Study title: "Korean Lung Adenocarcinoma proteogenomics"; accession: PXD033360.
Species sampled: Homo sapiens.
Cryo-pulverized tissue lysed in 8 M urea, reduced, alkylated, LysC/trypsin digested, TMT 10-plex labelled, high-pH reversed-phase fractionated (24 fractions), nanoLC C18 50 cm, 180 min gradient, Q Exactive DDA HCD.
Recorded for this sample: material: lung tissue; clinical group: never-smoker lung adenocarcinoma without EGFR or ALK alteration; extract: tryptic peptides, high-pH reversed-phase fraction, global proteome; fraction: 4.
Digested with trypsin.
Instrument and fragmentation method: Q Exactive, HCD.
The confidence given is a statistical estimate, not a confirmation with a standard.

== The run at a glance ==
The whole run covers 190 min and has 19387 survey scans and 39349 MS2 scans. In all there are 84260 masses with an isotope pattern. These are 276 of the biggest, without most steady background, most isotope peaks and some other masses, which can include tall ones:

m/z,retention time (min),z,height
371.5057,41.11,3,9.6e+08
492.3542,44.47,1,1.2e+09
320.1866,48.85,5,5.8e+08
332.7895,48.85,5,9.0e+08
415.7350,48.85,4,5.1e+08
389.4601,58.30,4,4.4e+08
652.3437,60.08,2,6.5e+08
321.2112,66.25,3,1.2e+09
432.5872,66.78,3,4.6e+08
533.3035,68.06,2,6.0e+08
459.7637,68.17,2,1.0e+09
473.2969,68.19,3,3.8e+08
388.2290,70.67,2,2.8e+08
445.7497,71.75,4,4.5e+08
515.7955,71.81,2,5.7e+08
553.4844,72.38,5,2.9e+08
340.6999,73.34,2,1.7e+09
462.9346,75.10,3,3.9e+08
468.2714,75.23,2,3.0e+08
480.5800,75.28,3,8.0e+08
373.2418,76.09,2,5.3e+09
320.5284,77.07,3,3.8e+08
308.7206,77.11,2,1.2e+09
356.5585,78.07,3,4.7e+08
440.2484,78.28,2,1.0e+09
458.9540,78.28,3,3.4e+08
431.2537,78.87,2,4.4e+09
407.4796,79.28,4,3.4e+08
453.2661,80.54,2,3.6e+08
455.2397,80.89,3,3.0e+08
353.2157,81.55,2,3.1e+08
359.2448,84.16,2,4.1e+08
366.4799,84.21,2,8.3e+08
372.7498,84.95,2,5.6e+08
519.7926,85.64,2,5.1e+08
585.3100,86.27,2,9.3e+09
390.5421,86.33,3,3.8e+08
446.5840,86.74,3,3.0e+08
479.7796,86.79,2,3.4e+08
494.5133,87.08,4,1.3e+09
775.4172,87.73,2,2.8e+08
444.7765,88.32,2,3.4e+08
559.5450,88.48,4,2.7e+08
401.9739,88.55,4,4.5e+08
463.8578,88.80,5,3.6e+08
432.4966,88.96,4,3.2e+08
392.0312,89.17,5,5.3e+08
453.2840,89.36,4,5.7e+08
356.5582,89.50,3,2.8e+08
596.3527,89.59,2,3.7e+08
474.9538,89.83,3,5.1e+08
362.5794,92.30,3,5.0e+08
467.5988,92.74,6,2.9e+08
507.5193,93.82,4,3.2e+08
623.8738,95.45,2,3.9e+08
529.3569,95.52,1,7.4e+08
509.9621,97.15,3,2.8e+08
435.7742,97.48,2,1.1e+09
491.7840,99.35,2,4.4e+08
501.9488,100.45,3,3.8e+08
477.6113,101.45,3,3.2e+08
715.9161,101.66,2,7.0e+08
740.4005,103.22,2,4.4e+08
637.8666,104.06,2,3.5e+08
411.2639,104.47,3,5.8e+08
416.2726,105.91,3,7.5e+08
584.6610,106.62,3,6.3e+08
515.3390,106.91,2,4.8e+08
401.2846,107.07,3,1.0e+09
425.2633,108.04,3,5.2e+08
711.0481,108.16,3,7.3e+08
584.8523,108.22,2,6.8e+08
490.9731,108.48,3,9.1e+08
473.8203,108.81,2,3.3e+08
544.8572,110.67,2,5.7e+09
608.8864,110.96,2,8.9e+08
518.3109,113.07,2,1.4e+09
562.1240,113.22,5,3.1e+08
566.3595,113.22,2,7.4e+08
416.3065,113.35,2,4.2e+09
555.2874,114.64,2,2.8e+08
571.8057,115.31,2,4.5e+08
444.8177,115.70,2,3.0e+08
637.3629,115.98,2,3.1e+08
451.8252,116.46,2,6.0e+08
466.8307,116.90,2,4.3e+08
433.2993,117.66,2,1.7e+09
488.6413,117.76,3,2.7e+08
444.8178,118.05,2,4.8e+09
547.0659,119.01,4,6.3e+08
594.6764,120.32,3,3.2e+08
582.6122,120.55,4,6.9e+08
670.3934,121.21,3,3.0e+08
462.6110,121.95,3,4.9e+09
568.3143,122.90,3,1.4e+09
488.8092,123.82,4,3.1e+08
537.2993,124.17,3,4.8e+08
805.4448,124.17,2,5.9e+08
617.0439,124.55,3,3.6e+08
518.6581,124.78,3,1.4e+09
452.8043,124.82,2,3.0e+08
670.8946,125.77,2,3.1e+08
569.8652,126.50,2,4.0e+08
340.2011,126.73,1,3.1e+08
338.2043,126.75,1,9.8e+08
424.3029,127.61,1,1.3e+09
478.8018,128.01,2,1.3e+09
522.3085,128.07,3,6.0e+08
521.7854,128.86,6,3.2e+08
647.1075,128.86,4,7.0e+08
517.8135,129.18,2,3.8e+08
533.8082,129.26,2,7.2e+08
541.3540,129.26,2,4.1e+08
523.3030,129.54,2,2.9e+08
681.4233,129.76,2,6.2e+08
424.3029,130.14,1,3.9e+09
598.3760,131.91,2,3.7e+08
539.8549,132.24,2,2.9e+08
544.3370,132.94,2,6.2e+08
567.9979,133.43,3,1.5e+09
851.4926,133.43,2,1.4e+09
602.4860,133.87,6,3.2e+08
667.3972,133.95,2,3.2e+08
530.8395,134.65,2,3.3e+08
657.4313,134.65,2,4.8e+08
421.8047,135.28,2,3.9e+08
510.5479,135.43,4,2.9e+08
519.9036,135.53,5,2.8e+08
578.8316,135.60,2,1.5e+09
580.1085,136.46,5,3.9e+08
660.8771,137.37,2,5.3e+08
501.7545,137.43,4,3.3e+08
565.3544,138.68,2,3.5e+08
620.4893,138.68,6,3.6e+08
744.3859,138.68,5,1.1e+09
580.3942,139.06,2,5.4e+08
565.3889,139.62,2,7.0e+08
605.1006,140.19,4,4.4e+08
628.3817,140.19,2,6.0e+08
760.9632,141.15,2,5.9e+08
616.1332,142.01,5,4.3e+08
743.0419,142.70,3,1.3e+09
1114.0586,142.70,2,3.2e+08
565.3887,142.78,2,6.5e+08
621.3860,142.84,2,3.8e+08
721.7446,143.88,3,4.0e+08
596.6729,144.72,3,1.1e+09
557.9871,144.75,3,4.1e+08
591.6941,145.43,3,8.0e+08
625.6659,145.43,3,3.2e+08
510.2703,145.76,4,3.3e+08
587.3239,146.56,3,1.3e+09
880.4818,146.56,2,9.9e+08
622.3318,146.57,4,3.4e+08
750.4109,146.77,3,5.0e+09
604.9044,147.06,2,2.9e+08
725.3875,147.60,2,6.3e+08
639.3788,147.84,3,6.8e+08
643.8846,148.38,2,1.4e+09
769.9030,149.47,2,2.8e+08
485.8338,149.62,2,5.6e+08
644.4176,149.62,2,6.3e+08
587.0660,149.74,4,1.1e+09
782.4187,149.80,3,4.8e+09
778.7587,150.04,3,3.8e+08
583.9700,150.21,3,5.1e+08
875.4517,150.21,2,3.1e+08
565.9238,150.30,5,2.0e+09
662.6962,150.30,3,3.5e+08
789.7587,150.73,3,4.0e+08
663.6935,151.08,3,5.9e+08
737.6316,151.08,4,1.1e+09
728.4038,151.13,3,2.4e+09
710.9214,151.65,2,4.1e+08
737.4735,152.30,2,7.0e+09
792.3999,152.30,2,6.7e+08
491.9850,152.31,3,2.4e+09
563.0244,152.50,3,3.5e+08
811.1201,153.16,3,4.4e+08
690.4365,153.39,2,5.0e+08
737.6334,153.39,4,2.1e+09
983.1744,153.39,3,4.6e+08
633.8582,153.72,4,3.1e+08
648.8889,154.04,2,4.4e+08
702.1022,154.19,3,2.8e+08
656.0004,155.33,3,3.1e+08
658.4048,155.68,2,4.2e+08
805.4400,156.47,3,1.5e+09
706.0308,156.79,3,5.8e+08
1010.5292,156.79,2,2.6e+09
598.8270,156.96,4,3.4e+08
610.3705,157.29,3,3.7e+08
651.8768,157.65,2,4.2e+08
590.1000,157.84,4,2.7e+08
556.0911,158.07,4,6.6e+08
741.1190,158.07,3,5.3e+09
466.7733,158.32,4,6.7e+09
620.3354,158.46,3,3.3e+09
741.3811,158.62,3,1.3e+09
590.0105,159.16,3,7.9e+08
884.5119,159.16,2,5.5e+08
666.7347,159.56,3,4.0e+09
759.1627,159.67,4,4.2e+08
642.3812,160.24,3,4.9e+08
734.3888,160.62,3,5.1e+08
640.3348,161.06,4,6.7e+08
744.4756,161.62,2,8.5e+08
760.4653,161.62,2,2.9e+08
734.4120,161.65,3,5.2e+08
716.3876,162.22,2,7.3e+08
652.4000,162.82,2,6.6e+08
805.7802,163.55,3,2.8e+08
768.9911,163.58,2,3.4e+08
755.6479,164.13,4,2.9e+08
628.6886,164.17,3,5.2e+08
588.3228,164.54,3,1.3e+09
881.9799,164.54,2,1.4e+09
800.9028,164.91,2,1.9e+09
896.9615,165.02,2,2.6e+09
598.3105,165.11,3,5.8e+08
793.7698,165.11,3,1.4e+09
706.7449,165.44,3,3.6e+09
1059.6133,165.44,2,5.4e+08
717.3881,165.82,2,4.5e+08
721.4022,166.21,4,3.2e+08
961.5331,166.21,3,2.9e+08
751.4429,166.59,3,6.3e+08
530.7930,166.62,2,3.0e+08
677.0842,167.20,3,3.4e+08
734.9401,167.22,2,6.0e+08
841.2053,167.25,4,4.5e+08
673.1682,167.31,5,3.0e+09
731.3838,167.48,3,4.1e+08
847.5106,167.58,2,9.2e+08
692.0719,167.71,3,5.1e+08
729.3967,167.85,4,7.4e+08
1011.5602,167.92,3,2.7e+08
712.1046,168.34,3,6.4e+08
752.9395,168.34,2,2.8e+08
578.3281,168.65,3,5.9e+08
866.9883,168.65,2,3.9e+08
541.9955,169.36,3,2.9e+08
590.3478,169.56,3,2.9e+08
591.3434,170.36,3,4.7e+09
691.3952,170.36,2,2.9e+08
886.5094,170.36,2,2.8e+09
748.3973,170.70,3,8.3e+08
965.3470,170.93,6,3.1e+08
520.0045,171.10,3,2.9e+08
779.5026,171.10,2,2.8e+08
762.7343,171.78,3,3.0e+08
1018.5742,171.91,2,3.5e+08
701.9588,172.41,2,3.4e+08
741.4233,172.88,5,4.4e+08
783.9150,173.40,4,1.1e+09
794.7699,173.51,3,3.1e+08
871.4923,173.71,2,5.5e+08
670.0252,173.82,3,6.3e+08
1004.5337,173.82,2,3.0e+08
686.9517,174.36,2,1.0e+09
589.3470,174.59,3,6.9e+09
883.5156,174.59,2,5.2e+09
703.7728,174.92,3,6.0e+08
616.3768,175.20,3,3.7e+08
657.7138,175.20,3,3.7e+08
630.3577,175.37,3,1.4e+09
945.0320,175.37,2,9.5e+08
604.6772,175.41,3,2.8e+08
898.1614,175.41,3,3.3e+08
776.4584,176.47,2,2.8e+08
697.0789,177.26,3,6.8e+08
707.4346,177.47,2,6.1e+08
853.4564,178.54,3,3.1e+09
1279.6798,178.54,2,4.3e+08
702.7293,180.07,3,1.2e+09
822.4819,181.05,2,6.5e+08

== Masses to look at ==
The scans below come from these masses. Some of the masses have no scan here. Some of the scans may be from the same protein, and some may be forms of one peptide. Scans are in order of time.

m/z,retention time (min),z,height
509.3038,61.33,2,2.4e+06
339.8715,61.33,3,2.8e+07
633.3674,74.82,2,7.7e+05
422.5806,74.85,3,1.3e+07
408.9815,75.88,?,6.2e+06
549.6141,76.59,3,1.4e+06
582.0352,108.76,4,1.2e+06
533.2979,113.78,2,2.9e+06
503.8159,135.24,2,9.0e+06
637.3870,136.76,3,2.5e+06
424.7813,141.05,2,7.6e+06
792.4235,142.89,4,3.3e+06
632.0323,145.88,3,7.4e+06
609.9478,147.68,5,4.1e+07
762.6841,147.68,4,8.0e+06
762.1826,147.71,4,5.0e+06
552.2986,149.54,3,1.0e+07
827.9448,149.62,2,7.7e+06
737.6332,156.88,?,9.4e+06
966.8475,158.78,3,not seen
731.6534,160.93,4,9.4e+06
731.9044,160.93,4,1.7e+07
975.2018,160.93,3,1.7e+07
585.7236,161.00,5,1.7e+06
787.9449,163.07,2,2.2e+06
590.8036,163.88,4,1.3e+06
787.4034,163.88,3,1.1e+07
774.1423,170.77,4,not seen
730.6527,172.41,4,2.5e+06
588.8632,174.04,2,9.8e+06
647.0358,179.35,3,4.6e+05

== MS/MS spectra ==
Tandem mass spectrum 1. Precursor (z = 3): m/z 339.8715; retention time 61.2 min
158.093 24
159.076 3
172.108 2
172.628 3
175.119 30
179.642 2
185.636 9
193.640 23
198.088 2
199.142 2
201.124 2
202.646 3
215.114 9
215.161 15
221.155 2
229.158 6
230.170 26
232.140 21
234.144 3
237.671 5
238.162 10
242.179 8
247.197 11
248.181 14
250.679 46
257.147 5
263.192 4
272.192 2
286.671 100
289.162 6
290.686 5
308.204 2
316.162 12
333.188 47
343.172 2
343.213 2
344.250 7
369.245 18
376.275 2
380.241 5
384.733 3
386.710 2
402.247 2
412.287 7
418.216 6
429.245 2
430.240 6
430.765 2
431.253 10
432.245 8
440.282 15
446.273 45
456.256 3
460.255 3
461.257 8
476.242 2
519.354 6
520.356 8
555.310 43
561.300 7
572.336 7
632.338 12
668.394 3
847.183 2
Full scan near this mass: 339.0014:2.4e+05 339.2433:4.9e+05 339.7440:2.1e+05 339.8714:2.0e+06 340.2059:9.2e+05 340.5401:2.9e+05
Peptide candidates:
#1 [TMT6plex]-RADITGR (firm)
Protein: Anterior gradient protein 2 homolog (AGR2, O95994)
Labelled peaks:
ion	m/z
y1-NH3	158.093
int TG	159.076
y1	175.119
b1++	193.640
y2-NH3	215.114
b2++	229.158
tag ion	230.170
y2	232.140
b3++	286.671
y3-NH3	316.162
y3	333.188
b4++	343.213
b5-H2O++	384.733
y4-NH3	429.245
b2-NH3	440.282
y4	446.273
b3-NH3	555.310
y5	561.300
b3	572.336
y6	632.338
b4-NH3	668.394

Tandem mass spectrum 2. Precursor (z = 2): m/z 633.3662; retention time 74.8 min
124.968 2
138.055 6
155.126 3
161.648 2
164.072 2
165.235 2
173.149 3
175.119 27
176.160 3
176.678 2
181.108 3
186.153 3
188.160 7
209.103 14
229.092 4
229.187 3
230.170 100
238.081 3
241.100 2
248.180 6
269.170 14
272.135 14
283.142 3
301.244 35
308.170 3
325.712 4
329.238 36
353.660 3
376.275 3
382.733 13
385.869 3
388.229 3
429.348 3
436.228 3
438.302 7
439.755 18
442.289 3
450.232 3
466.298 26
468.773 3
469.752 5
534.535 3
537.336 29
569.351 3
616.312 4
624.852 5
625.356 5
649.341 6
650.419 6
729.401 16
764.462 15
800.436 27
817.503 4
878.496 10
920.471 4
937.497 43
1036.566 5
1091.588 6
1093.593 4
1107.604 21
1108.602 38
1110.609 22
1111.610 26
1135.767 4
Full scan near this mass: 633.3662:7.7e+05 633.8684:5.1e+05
Peptide candidates:
#1 [TMT6plex]-VHALNNVNR (firm)
Protein: Utrophin (UTRN, P46939)
Labelled peaks:
ion	m/z
y1	175.119
int HA-CO	181.108
int HA	209.103
int NN	229.092
tag ion	230.170
y2-NH3	272.135
a1	301.244
b4++	325.712
b1	329.238
b5++	382.733
y3	388.229
int HALN	436.228
a2	438.302
b6++	439.755
b2	466.298
b3	537.336
y5	616.312
precursor-NH3++	624.852
precursor-NH3++ M+1	625.356
b4	650.419
y6	729.401
b5	764.462
y7	800.436
b6	878.496
y8-NH3	920.471
y8	937.497

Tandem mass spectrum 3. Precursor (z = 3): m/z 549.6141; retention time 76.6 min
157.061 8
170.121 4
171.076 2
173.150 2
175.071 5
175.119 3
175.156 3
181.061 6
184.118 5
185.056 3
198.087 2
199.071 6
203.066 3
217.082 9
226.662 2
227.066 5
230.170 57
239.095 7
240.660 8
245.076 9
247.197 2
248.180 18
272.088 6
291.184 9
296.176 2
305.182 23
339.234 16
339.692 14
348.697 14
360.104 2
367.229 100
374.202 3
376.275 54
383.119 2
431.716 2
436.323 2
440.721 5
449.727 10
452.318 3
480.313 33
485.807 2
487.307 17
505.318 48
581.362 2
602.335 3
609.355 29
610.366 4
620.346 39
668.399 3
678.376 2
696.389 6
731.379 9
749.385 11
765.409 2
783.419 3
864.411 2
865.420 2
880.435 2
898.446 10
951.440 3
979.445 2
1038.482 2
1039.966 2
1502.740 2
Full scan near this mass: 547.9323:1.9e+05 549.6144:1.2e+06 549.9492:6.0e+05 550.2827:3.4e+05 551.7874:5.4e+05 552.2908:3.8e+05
Peptide candidates:
#1 [TMT6plex]-HLESSDEDEK[TMT6plex] (firm)
Protein: Utrophin (UTRN, P46939)
Labelled peaks:
ion	m/z
int SS-H2O	157.061
int SS	175.071
b1++	184.118
int SD-H2O	185.056
int ES-H2O	199.071
int SD	203.066
int ES	217.082
int DE-H2O	227.066
tag ion	230.170
b2++	240.660
int DE	245.076
b3-H2O++	296.176
b3++	305.182
a1	339.234
b4-H2O++	339.692
b4++	348.697
int DED	360.104
b1	367.229
y1	376.275
b6-H2O++	440.721
b6++	449.727
a2	452.318
b2	480.313
y2-H2O	487.307
y2	505.318
a3	581.362
y3-H2O	602.335
b3	609.355
y3	620.346
b4-H2O	678.376
b4	696.389
y4-H2O	731.379
y4	749.385
b5-H2O	765.409
b5	783.419
y5	864.411
y5 M+1	865.420
b6-H2O	880.435
b6	898.446
y6	951.440
y7	1038.482

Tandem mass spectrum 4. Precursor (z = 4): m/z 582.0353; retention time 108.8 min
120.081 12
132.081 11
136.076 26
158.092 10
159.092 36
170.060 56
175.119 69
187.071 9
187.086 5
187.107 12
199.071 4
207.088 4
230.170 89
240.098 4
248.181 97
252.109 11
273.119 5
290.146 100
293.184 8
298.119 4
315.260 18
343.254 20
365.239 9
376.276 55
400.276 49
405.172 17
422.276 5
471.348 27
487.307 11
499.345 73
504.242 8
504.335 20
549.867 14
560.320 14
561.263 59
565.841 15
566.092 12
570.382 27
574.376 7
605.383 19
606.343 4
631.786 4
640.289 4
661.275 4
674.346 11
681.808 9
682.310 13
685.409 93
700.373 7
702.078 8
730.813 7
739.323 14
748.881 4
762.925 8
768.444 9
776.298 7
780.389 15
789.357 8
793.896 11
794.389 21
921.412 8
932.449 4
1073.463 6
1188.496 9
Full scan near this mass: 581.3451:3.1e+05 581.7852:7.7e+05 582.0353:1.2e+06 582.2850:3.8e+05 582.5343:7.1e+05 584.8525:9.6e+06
Peptide candidates:
#1 [TMT6plex]-IGVADVDM[Oxidation]SRDSC[Carbamidomethyl]IGVDDR (good)
Protein: SPRY domain-containing protein 4 (SPRYD4, Q8WW59)
Labelled peaks:
ion	m/z
y1-NH3	158.092
y1	175.119
int AD	187.071
tag ion	230.170
y2-NH3	273.119
y2	290.146
a1	315.260
b1	343.254
b2	400.276
y3	405.172
a3	471.348
b3	499.345
y4	504.242
y5	561.263
b4	570.382
y11++	640.289
y6	674.346
b5	685.409
y8	921.412

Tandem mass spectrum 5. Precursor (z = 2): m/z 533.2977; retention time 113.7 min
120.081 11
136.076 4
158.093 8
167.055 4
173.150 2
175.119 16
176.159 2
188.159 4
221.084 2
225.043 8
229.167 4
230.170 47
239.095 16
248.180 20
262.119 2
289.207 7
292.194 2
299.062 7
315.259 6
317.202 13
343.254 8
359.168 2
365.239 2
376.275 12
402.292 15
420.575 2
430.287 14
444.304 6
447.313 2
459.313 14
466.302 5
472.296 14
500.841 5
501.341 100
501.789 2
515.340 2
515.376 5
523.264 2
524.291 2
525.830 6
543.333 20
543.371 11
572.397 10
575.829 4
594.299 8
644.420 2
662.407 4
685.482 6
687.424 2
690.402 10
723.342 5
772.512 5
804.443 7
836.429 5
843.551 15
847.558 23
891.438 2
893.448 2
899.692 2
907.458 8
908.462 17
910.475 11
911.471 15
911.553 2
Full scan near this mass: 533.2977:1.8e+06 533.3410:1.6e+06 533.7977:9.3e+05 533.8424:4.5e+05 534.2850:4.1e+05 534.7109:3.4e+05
Peptide candidates:
#1 [TMT6plex]-LEAFNSR (fair)
#2 [TMT6plex]-IEAFNSR (speculative)
Protein: Utrophin (UTRN, P46939) (or a close relative)
Labelled peaks, assuming the first:
ion	m/z
immonium F	120.081
y1-NH3	158.093
y1	175.119
tag ion	230.170
a1	315.259
b1	343.254
y3-NH3	359.168
a2	444.304
b2	472.296
a3	515.340
y4	523.264
precursor-H2O++	524.291
b3	543.333
y5	594.299
a4	662.407
b4	690.402
y6	723.342
b5	804.443

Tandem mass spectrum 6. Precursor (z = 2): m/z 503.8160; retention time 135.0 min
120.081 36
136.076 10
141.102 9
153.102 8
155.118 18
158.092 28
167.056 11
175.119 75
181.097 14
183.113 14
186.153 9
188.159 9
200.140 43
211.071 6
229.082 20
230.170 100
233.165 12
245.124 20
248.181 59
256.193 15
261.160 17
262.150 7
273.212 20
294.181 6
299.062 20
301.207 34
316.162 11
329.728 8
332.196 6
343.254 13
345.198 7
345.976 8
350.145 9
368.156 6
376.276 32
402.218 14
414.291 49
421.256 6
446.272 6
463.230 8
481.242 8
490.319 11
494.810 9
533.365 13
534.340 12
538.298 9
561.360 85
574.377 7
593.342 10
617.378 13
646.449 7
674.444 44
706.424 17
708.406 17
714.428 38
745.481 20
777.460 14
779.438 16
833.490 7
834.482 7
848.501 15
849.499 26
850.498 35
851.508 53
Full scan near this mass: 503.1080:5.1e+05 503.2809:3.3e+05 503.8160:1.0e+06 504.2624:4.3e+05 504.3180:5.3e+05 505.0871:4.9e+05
Peptide candidates:
#1 [TMT6plex]-ALFLASR (firm)
Protein: Integrin alpha-5 (ITGA5, P08648)
Labelled peaks:
ion	m/z
immonium F	120.081
y1-NH3	158.092
y1	175.119
tag ion	230.170
y2-NH3	245.124
y2	262.150
a1	273.212
b1	301.207
y3-NH3	316.162
int FLA	332.196
b2	414.291
y4	446.272
precursor-H2O++	494.810
a3	533.365
b3	561.360
y5	593.342
a4	646.449
b4	674.444
y6	706.424
b5	745.481

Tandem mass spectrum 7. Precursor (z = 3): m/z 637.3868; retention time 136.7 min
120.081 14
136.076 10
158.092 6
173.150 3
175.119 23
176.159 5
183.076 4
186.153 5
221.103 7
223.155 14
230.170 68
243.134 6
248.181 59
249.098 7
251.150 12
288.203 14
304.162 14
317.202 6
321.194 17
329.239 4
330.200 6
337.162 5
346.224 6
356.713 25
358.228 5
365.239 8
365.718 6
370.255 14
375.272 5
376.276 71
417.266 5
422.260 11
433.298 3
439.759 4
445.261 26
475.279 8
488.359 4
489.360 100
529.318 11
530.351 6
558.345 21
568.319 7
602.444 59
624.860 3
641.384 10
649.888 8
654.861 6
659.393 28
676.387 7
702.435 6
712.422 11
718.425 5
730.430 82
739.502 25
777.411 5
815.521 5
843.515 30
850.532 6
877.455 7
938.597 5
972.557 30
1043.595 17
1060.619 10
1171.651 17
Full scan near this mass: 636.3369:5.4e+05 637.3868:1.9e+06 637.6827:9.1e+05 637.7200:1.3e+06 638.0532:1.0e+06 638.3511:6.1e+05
Peptide candidates:
#1 [TMT6plex]-SQITAIEAQHLLK[TMT6plex] (firm)
Protein: Glycogen [starch] synthase, muscle (GYS1, P13807)
Labelled peaks:
ion	m/z
int HL-CO	223.155
tag ion	230.170
int IE	243.134
int HL	251.150
b1	317.202
int AQH	337.162
y4++	370.255
y1	376.276
a2	417.266
b2	445.261
y2	489.360
a3	530.351
b3	558.345
y3	602.444
b4-H2O	641.384
b10++	654.861
b4	659.393
a5	702.435
b5-H2O	712.422
b5	730.430
y4	739.502
a6	815.521
b6	843.515
y5-NH3	850.532
y6	938.597
b7	972.557
b8	1043.595
b9	1171.651

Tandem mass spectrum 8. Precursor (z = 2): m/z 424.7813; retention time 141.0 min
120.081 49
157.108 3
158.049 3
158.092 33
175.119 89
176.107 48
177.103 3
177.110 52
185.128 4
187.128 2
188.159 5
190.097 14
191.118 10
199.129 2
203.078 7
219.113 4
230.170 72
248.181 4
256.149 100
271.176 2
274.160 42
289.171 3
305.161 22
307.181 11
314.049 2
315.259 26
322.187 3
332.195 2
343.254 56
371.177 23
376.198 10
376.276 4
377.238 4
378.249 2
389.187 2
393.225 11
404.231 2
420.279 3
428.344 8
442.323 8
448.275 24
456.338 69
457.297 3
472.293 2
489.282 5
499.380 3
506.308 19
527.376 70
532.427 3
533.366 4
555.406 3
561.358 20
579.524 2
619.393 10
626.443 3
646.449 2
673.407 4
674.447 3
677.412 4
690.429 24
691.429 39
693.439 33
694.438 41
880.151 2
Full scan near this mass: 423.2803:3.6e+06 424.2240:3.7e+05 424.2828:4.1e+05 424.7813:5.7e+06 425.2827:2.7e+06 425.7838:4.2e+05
Peptide candidates: unidentified

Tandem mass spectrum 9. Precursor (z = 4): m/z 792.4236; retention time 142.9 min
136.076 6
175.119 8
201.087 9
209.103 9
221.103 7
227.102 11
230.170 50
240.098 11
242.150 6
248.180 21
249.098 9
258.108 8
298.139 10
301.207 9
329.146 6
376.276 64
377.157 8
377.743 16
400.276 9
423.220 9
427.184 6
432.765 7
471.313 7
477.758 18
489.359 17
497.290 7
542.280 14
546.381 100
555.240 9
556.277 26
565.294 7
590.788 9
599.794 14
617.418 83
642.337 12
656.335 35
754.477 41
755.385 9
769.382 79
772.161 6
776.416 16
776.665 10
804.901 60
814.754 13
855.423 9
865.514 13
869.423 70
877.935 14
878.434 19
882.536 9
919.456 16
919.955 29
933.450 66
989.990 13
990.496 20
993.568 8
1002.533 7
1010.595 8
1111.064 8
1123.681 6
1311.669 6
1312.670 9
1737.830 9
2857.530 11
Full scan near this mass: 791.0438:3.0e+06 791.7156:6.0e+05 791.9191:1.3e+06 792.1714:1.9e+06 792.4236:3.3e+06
Peptide candidates:
#1 [TMT6plex]-AVASEDMP[Oxidation]ESLPEAEQLLQQHAGIK[TMT6plex] selected as M+1 (tentative)
#2 [TMT6plex]-AVASEDMPESLP[Oxidation]EAEQLLQQHAGIK[TMT6plex] selected as M+1 (tentative)
Protein: Spectrin beta chain, erythrocytic (SPTB, P11277)
Labelled peaks, assuming the first:
ion	m/z
tag ion	230.170
int AGI	242.150
int PEA	298.139
b1	301.207
int AEQ	329.146
y1	376.276
y5++	377.743
b2	400.276
int PEAE	427.184
b3	471.313
y2	489.359
y7-NH3++	497.290
y3	546.381
int PEAEQ	555.240
y4	617.418
y5	754.477
y6-NH3	865.514
y6	882.536
b7	933.450
y7-NH3	993.568
y7	1010.595
y8	1123.681

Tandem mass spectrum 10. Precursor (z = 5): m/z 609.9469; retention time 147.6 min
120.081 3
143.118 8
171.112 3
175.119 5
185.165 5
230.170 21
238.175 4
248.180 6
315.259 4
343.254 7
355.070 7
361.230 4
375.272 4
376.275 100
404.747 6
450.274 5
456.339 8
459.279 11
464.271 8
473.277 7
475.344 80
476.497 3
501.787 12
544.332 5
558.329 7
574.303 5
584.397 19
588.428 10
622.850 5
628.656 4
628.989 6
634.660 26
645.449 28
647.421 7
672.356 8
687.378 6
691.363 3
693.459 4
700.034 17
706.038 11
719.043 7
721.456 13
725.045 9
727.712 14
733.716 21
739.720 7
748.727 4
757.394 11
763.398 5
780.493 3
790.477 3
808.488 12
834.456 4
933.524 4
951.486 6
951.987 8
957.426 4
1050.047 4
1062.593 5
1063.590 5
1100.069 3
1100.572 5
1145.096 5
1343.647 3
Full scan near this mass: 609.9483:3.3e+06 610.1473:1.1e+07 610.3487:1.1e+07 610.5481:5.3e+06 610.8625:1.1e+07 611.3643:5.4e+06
Peptide candidates:
#1 [TMT6plex]-ILQHSHGIEEERQDLTTALGLVK[TMT6plex] (firm)
Protein: Rho guanine nucleotide exchange factor 2 (ARHGEF2, Q92974)
Labelled peaks:
ion	m/z
int GI-CO	143.118
int GI	171.112
tag ion	230.170
y2++	238.175
a1	315.259
b1	343.254
b4++	361.230
y1	376.275
b5++	404.747
b2	456.339
b6-H2O++	464.271
b6++	473.277
y2	475.344
b7++	501.787
b8++	558.329
b3	584.397
y3	588.428
b9++	622.850
b14+++	634.660
y4	645.449
b15+++	672.356
b10++	687.378
a4	693.459
b16+++	706.038
b4	721.456
b17+++	739.720
b18+++	763.398
a5	780.493
b5-H2O	790.477
b5	808.488
b14++	951.486
b14++ M+1	951.987
b16-NH3++	1050.047
b17-H2O++	1100.069
b17-NH3++	1100.572
Probable second peptide in the scan: [TMT6plex]-QTDLFVLR/2 at m/z 610.86, with y1 175.119, b2 459.279, b3 574.303, y5 647.421, b5 834.456, b6 933.524

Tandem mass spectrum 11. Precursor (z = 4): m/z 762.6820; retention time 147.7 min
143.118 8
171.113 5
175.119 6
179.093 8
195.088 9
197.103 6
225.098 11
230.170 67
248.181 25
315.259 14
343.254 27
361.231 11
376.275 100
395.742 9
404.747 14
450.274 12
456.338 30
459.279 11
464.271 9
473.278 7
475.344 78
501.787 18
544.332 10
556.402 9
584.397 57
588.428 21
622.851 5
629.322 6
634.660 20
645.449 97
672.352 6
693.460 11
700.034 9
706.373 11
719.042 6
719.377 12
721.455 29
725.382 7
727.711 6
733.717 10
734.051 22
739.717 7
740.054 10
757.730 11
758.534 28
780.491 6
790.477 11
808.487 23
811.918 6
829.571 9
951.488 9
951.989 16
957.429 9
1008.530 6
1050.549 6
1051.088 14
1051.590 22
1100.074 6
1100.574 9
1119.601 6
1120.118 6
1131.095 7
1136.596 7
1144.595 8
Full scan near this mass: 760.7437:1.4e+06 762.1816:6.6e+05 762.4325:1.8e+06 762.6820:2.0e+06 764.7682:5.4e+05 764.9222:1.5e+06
Peptide candidates:
#1 [TMT6plex]-ILQHSHGIEEERQDLTTALGLVK[TMT6plex] selected as M+2 (firm)
Protein: Rho guanine nucleotide exchange factor 2 (ARHGEF2, Q92974)
Labelled peaks:
ion	m/z
int GI-CO	143.118
int GI	171.113
int HG	195.088
int HS-CO	197.103
int HS	225.098
tag ion	230.170
a1	315.259
b1	343.254
b4++	361.231
y1	376.275
b5-H2O++	395.742
b5++	404.747
b2	456.338
b6-H2O++	464.271
b6++	473.278
y2	475.344
b7++	501.787
a3	556.402
b3	584.397
y3	588.428
b9++	622.851
b14+++	634.660
y4	645.449
b15+++	672.352
a4	693.460
b4	721.455
b17+++	739.717
b17+++ M+1	740.054
y5	758.534
a5	780.491
b5-H2O	790.477
b5	808.487
y6	829.571
b14++	951.488
b14++ M+1	951.989
y17++	1051.088
y17++ M+1	1051.590
b17-H2O++	1100.074
b17-H2O++ M+1	1100.574
b18++	1144.595

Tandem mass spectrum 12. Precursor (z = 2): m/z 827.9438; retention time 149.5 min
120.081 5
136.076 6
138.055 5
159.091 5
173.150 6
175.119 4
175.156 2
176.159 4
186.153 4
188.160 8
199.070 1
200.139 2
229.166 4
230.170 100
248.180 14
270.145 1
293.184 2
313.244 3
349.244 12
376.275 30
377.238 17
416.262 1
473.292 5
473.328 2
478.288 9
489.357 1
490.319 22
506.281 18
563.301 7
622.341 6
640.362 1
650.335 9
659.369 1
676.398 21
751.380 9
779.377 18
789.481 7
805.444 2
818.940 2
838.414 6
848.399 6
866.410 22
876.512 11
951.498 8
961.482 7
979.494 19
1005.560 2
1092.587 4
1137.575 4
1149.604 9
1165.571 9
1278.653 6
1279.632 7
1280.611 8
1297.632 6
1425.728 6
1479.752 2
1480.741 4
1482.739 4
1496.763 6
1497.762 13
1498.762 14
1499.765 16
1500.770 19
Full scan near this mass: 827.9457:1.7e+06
Peptide candidates:
#1 [TMT6plex]-FEGSESLWNK[TMT6plex] (firm)
Protein: Macrophage mannose receptor 1 (MRC1, P22897)
Labelled peaks:
ion	m/z
immonium F	120.081
immonium W	159.091
tag ion	230.170
a1	349.244
y1	376.275
b1	377.238
y2-NH3	473.292
a2	478.288
y2	490.319
b2	506.281
b3	563.301
a4	622.341
b4	650.335
y3-NH3	659.369
y3	676.398
a5	751.380
b5	779.377
y4	789.481
precursor-H2O++	818.940
a6	838.414
b6-H2O	848.399
b6	866.410
y5	876.512
a7	951.498
b7-H2O	961.482
b7	979.494
y6	1005.560
y7	1092.587
a8	1137.575
y8	1149.604
b8	1165.571
y9	1278.653

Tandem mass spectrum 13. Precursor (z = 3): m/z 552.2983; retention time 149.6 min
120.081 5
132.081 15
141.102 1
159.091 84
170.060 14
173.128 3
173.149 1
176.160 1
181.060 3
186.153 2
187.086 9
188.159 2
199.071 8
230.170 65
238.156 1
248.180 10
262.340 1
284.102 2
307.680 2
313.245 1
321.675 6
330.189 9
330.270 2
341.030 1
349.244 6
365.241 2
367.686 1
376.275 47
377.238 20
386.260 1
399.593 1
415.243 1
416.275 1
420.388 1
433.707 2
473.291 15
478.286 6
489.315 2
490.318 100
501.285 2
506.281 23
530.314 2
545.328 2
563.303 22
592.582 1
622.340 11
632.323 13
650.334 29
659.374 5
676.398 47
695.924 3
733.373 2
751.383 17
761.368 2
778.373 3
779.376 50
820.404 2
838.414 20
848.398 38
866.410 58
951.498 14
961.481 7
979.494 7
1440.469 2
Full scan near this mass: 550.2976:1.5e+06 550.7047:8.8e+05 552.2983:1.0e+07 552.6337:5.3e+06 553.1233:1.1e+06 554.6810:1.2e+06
Same neutral mass as scan 12, at another charge and at about the same time. Shared peaks include scan 12's b3, b4, b5, b6, b7, y1, y2 and y3.
Peptide candidates:
#1 [TMT6plex]-FEGSESLWNK[TMT6plex] (firm)
Protein: Macrophage mannose receptor 1 (MRC1, P22897)
Labelled peaks:
ion	m/z
immonium F	120.081
immonium W	159.091
tag ion	230.170
y3-NH3++	330.189
a1	349.244
y1	376.275
b1	377.238
y2-NH3	473.291
a2	478.286
y2	490.318
b2	506.281
b3	563.303
a4	622.340
b4-H2O	632.323
b4	650.334
y3-NH3	659.374
y3	676.398
a5	751.383
b5-H2O	761.368
b5	779.376
a6	838.414
b6-H2O	848.398
b6	866.410
a7	951.498
b7-H2O	961.481
b7	979.494

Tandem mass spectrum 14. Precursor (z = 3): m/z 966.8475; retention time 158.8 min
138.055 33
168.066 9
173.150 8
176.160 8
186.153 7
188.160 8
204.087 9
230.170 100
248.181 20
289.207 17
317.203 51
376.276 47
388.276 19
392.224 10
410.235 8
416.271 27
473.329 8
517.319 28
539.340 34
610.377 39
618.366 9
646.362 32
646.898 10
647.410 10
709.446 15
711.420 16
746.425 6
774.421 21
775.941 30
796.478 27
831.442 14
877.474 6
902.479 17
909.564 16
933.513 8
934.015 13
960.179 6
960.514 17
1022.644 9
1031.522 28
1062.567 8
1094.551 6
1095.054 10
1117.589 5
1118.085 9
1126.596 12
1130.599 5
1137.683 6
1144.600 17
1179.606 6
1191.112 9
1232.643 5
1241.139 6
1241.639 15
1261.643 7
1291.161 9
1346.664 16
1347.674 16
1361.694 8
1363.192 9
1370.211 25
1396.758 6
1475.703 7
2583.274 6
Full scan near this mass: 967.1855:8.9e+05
Peptide candidates: not identified

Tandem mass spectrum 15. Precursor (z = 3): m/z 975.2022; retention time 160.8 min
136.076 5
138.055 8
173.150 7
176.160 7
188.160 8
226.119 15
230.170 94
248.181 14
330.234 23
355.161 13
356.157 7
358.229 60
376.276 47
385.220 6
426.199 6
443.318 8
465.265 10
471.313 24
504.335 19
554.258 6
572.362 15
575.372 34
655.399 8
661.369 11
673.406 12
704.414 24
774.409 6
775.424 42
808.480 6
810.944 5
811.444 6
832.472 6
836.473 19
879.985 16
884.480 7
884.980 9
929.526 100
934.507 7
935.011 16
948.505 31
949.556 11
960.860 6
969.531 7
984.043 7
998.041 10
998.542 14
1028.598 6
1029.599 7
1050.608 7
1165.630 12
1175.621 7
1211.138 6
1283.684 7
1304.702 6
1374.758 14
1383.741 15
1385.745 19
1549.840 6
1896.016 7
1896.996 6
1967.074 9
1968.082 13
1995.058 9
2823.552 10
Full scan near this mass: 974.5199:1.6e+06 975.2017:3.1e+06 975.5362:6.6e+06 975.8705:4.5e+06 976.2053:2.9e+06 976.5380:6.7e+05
Peptide candidates:
#1 [TMT6plex]-QLTTYLTDRIDAFQVPQEAQK[TMT6plex] (firm)
Protein: Utrophin (UTRN, P46939)
Labelled peaks:
ion	m/z
immonium Y	136.076
int PQ	226.119
tag ion	230.170
a1	330.234
int PQE	355.161
b1	358.229
y1	376.276
int DRI	385.220
int PQEA	426.199
a2	443.318
y6++	465.265
b2	471.313
y2	504.335
int PQEAQ	554.258
b3	572.362
y3	575.372
b4-H2O	655.399
b9++	661.369
b4	673.406
y4	704.414
b11++	775.424
a5	808.480
b12++	810.944
b12++ M+1	811.444
y5	832.472
b5	836.473
y13++	879.985
b13++	884.480
b13++ M+1	884.980
y6	929.526
b14++	948.505
b6	949.556
precursor-NH3+++	969.531
b15++	998.041
b15++ M+1	998.542
y7	1028.598
y7 M+1	1029.599
b7	1050.608
b8	1165.630
y20++	1283.684
b9-NH3	1304.702
y10	1374.758
b11	1549.840
b14	1896.016

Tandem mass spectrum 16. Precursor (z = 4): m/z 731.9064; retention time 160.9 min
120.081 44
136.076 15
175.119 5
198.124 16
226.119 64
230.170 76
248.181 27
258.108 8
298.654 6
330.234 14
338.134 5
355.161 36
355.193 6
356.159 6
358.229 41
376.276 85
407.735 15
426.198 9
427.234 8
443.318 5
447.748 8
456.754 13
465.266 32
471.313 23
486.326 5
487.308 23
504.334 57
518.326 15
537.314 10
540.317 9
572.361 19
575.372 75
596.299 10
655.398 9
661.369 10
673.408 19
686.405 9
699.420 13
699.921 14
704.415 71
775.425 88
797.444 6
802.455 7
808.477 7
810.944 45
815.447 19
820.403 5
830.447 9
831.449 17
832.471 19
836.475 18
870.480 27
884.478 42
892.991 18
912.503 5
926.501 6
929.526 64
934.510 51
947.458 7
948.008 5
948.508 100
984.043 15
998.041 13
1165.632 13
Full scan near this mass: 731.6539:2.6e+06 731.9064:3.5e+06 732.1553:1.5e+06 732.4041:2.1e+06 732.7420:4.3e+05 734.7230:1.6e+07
Peptide candidates:
#1 [TMT6plex]-QLTTYLTDRIDAFQVPQEAQK[TMT6plex] selected as M+1 (firm)
Protein: Utrophin (UTRN, P46939)
Labelled peaks:
ion	m/z
immonium F	120.081
immonium Y	136.076
int PQ-CO	198.124
int PQ	226.119
tag ion	230.170
int QE	258.108
a1	330.234
int PQE	355.161
b1	358.229
y1	376.276
y5-H2O++	407.735
int PQEA	426.198
a2	443.318
y6-NH3++	456.754
y6++	465.266
b2	471.313
y2-H2O	486.326
y2-NH3	487.308
y2	504.334
b3	572.361
y3	575.372
b4-H2O	655.398
b9++	661.369
b4	673.408
y4-H2O	686.405
y4	704.415
b11++	775.425
a5	808.477
b12++	810.944
y5-NH3	815.447
y5	832.471
b5	836.475
b13++	884.478
y6-NH3	912.503
y6	929.526
b14++	948.508
b15++	998.041
b8	1165.632

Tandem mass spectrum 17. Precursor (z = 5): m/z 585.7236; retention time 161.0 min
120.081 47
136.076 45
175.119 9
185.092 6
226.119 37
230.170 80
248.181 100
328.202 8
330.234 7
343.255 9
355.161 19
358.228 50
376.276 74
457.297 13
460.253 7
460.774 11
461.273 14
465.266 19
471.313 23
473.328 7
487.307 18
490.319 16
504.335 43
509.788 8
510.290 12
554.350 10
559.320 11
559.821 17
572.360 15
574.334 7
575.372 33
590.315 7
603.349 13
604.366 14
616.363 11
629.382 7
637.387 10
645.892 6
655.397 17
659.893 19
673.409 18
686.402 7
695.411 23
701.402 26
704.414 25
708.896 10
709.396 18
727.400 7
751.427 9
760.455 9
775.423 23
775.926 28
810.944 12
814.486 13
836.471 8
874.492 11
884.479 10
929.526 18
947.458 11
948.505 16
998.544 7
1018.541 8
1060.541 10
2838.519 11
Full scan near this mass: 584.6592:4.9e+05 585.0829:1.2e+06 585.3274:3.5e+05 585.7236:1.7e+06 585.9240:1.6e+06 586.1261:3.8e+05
Peptide candidates:
#1 [TMT6plex]-QLTTYLTDRIDAFQVPQEAQK[TMT6plex] selected as M+1 (firm)
Protein: Utrophin (UTRN, P46939)
Labelled peaks:
ion	m/z
immonium F	120.081
immonium Y	136.076
int PQ	226.119
tag ion	230.170
a1	330.234
int PQE	355.161
b1	358.228
y1	376.276
y6++	465.266
b2	471.313
y2-NH3	487.307
y2	504.335
b3-H2O	554.350
b3	572.360
y3	575.372
b4-H2O	655.397
b4	673.409
y4-H2O	686.402
y4	704.414
b10-NH3++	709.396
b11++	775.423
b11++ M+1	775.926
b12++	810.944
b5	836.471
b13++	884.479
y6	929.526
b14++	948.505

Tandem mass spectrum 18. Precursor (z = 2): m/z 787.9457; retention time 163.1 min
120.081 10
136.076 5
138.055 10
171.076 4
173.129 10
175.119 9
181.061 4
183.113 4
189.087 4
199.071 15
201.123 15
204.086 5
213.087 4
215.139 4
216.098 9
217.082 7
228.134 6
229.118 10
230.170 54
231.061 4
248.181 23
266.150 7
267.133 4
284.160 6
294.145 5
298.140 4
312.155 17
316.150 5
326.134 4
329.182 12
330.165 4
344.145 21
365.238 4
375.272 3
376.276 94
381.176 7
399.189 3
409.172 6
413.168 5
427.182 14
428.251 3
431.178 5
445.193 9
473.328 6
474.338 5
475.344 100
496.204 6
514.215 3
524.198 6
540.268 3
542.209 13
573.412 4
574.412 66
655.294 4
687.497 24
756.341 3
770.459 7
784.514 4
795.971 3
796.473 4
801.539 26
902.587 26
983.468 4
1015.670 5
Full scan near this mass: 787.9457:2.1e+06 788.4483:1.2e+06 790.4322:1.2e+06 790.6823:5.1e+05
Peptide candidates:
#1 ESLDDLTNLVVK[TMT6plex] (firm)
Protein: Insulin-degrading enzyme (IDE, P14735)
Labelled peaks:
ion	m/z
int SL-CO	173.129
int SL-H2O	183.113
a2	189.087
b2-H2O	199.071
int SL	201.123
int LT	215.139
int TN	216.098
b2	217.082
int NL	228.134
int LD	229.118
tag ion	230.170
int DD	231.061
int SLD-H2O	298.140
b3-H2O	312.155
int SLD	316.150
int LTN	329.182
b3	330.165
int LDD	344.145
y1	376.276
b4-H2O	427.182
int TNLV	428.251
int SLDD	431.178
b4	445.193
y2	475.344
b5-H2O	542.209
y3	574.412
b6-H2O	655.294
y4	687.497
b7-H2O	756.341
y5-NH3	784.514
y5	801.539
y6	902.587
b9-H2O	983.468
y7	1015.670

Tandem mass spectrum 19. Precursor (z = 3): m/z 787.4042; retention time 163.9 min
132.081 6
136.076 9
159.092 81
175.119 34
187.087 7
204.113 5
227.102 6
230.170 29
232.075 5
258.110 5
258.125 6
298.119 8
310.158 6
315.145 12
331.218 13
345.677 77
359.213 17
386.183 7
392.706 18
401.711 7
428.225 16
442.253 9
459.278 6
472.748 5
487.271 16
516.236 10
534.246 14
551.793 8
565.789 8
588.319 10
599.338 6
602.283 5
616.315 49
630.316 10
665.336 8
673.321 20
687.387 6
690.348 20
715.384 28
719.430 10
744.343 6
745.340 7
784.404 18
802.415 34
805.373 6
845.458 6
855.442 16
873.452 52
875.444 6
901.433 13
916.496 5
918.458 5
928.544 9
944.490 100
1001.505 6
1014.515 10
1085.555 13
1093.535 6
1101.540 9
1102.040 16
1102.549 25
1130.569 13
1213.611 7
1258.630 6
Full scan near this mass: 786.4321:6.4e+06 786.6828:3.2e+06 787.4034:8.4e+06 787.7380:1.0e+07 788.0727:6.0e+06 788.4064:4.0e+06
Peptide candidates:
#1 [TMT6plex]-EQEVSAAWQALLDAC[Carbamidomethyl]AGRR (firm)
Protein: Spectrin beta chain, erythrocytic (SPTB, P11277)
Labelled peaks:
ion	m/z
immonium W	159.092
y1	175.119
tag ion	230.170
int AC[Carbamidomethyl]	232.075
int QE	258.110
int AW	258.125
y5++	310.158
int WQ	315.145
y2	331.218
y6++	345.677
b1	359.213
int AWQ	386.183
y4-NH3	442.253
y4	459.278
b2	487.271
y10++	551.793
a3	588.319
y5-NH3	602.283
b3	616.315
y6-NH3	673.321
a4	687.387
y6	690.348
b4	715.384
b5-H2O	784.404
b5	802.415
y7	805.373
a6	845.458
b6-H2O	855.442
b6	873.452
y8-NH3	901.433
a7	916.496
y8	918.458
b7	944.490
y18++	1001.505
y9-NH3	1014.515
y10-NH3	1085.555
b8	1130.569
y11-NH3	1213.611
b9	1258.630

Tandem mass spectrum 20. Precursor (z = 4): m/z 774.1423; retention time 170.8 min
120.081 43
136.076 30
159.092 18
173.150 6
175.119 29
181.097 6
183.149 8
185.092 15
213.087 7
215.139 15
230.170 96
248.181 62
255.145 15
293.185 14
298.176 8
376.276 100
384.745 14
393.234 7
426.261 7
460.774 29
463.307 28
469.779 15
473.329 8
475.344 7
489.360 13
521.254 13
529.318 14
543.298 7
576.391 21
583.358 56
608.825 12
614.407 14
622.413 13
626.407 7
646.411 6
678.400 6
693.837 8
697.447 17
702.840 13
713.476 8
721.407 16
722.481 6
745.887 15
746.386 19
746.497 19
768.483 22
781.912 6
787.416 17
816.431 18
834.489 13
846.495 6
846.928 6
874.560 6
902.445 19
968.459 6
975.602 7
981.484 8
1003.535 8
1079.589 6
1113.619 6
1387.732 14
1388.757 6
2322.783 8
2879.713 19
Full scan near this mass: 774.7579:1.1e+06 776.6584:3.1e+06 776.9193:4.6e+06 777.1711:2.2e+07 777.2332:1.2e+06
Peptide candidates:
#1 [TMT6plex]-VGLFAEMTHFQAEEDGGSGMALPTLPR selected as M+3 (tentative)
Protein: Rho guanine nucleotide exchange factor 2 (ARHGEF2, Q92974), if the peptide is right
Labelled peaks:
ion	m/z
immonium F	120.081
y1	175.119
tag ion	230.170
y2-NH3	255.145
y5	583.358
b4	646.411
b11++	745.887
b11++ M+1	746.386
b6	846.495

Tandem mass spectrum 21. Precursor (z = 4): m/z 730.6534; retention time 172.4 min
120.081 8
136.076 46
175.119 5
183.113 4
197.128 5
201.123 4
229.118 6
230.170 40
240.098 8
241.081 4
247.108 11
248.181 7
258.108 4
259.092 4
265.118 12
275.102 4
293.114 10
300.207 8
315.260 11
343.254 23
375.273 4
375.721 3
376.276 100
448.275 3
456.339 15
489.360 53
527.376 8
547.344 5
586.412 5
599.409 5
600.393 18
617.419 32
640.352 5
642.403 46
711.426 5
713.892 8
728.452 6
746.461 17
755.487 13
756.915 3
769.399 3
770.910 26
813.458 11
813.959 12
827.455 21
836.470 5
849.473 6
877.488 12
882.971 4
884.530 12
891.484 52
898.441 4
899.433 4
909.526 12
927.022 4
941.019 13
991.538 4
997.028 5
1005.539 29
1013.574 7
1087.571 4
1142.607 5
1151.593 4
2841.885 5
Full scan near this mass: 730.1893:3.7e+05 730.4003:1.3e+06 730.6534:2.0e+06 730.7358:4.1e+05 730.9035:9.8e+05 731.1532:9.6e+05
Peptide candidates:
#1 [TMT6plex]-IIADLEEEQRNLQVEYEQLK[TMT6plex] selected as M+1 (firm)
Protein: Utrophin (UTRN, P46939)
Labelled peaks:
ion	m/z
immonium Y	136.076
int DL-CO	201.123
int DL	229.118
tag ion	230.170
int EQ-H2O	240.098
int EE-H2O	241.081
int EQ	258.108
int EE	259.092
int EY-CO	265.118
int EY-H2O	275.102
int EY	293.114
a1	315.260
b1	343.254
y1	376.276
b2	456.339
y2	489.360
b3	527.376
y3-H2O	599.409
y3-NH3	600.393
y3	617.419
b4	642.403
b10++	713.892
y4-H2O	728.452
y4	746.461
b5	755.487
b11++	770.910
b12++	827.455
b13-NH3++	882.971
b6	884.530
b13++	891.484
y5	909.526
b14++	941.019
b15-NH3++	997.028
b15++	1005.539
b7	1013.574
b8	1142.607
b17++	1151.593

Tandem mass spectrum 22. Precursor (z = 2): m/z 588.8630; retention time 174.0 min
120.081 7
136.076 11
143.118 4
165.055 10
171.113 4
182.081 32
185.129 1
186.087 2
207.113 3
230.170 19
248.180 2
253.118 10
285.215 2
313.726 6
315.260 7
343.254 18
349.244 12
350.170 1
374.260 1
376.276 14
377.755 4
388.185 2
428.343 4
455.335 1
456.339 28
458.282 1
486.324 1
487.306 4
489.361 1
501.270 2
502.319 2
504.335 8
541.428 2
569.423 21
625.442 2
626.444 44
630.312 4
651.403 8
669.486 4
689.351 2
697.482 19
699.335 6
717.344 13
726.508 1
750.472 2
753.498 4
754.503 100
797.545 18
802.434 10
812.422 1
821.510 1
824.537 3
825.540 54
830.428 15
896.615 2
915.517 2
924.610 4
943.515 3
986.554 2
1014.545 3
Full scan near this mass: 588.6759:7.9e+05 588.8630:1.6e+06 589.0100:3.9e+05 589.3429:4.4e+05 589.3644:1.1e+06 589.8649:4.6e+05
Peptide candidates:
#1 [TMT6plex]-LLLGAGAVAY (firm)
Protein: Prohibitin-2 (PHB2, Q99623)
Labelled peaks:
ion	m/z
immonium Y	136.076
int LG-CO	143.118
int LG	171.113
y1	182.081
int GAG	186.087
tag ion	230.170
y2	253.118
a1	315.260
b1	343.254
a2	428.343
b2	456.339
a3	541.428
b3	569.423
b4	626.444
a5	669.486
b5	697.482
a6	726.508
b6	754.503
a7	797.545
b7	825.540
a8	896.615
b8	924.610

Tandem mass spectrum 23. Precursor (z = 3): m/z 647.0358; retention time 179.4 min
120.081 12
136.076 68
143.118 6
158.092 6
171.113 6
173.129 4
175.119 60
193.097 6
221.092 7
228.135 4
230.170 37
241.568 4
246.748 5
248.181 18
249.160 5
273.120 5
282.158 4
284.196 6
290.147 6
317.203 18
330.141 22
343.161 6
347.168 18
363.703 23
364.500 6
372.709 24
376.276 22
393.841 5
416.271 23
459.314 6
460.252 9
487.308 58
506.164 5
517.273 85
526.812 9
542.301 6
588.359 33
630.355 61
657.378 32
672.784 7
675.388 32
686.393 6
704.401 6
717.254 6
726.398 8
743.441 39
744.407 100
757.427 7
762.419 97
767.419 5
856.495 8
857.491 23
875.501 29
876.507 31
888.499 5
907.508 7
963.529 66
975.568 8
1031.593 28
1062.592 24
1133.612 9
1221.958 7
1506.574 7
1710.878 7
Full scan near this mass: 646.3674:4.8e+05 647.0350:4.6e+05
Peptide candidates:
#1 [TMT6plex]-SVATSSIVGYILGLGDR selected as M+2 (firm)
Protein: Serine-protein kinase ATM (ATM, Q13315)
Labelled peaks:
ion	m/z
immonium Y	136.076
int VA-CO	143.118
y1-NH3	158.092
int VA	171.113
y1	175.119
int GY-CO	193.097
int GY	221.092
int GLG	228.135
tag ion	230.170
y2-NH3	273.120
int ILG	284.196
y2	290.147
b1	317.203
y3-NH3	330.141
int GLGD	343.161
y3	347.168
b2	416.271
a3	459.314
y4	460.252
b3	487.308
y5	517.273
b4	588.359
y6	630.355
b5-H2O	657.378
b5	675.388
y7	743.441
b6-H2O	744.407
b6	762.419
b7-H2O	857.491
b7	875.501
b7 M+1	876.507
y8-H2O	888.499
y9	963.529
b9	1031.593
y10	1062.592

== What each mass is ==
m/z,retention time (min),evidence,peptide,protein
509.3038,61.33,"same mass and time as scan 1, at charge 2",[TMT6plex]-RADITGR,AGR2
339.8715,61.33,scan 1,[TMT6plex]-RADITGR,AGR2
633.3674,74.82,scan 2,[TMT6plex]-VHALNNVNR,UTRN
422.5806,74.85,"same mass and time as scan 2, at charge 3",[TMT6plex]-VHALNNVNR,UTRN
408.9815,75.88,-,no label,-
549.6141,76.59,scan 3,[TMT6plex]-HLESSDEDEK[TMT6plex],UTRN
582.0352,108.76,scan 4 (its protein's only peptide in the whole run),[TMT6plex]-IGVADVDM[Oxidation]SRDSC[Carbamidomethyl]IGVDDR,SPRYD4 (rests on one peptide)
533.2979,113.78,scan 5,[TMT6plex]-LEAFNSR (I or L uncertain),UTRN (or a close relative)
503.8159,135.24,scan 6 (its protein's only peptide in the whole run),[TMT6plex]-ALFLASR,ITGA5 (rests on one peptide)
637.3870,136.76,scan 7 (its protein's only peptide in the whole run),[TMT6plex]-SQITAIEAQHLLK[TMT6plex],GYS1 (rests on one peptide)
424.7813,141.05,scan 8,no label,-
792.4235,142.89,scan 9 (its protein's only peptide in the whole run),[TMT6plex]-AVASEDMP[Oxidation]ESLPEAEQLLQQHAGIK[TMT6plex] selected as M+1 (site uncertain),SPTB (rests on one peptide)
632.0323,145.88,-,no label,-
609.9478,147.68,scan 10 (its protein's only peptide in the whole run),[TMT6plex]-ILQHSHGIEEERQDLTTALGLVK[TMT6plex],ARHGEF2 (rests on one peptide)
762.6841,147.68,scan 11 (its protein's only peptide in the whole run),[TMT6plex]-ILQHSHGIEEERQDLTTALGLVK[TMT6plex] selected as M+2,ARHGEF2 (rests on one peptide)
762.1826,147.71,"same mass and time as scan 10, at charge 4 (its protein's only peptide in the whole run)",[TMT6plex]-ILQHSHGIEEERQDLTTALGLVK[TMT6plex],ARHGEF2 (rests on one peptide)
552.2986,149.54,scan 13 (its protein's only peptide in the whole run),[TMT6plex]-FEGSESLWNK[TMT6plex],MRC1 (rests on one peptide)
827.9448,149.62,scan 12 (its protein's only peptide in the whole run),[TMT6plex]-FEGSESLWNK[TMT6plex],MRC1 (rests on one peptide)
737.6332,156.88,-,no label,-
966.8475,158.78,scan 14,no label,-
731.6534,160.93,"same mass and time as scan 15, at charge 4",[TMT6plex]-QLTTYLTDRIDAFQVPQEAQK[TMT6plex],UTRN
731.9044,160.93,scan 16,[TMT6plex]-QLTTYLTDRIDAFQVPQEAQK[TMT6plex] selected as M+1,UTRN
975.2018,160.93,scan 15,[TMT6plex]-QLTTYLTDRIDAFQVPQEAQK[TMT6plex],UTRN
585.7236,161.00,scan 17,[TMT6plex]-QLTTYLTDRIDAFQVPQEAQK[TMT6plex] selected as M+1,UTRN
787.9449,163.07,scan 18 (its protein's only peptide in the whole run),ESLDDLTNLVVK[TMT6plex],IDE (rests on one peptide)
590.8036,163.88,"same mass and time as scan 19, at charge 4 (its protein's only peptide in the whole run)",[TMT6plex]-EQEVSAAWQALLDAC[Carbamidomethyl]AGRR,SPTB (rests on one peptide)
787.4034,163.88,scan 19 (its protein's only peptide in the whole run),[TMT6plex]-EQEVSAAWQALLDAC[Carbamidomethyl]AGRR,SPTB (rests on one peptide)
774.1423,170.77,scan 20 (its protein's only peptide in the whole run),[TMT6plex]-VGLFAEMTHFQAEEDGGSGMALPTLPR selected as M+3 (uncertain),"ARHGEF2, if the peptide is right (rests on one peptide)"
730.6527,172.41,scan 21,[TMT6plex]-IIADLEEEQRNLQVEYEQLK[TMT6plex] selected as M+1,UTRN
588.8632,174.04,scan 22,[TMT6plex]-LLLGAGAVAY,PHB2
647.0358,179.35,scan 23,[TMT6plex]-SVATSSIVGYILGLGDR selected as M+2,ATM

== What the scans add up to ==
- Scans 2, 3, 5, 15, 16, 17 and 21: 5 peptides of Utrophin (UTRN, P46939). These scans cover residues 87-95, 1311-1317, 1359-1379, 1792-1801 and 3266-3285 of its 3433 residues. 1 of the peptides could also come from a close relative.
- Scans 9 and 19: 2 peptides of Spectrin beta chain, erythrocytic (SPTB, P11277). These scans cover residues 1083-1107 and 1878-1896 of its 2137 residues.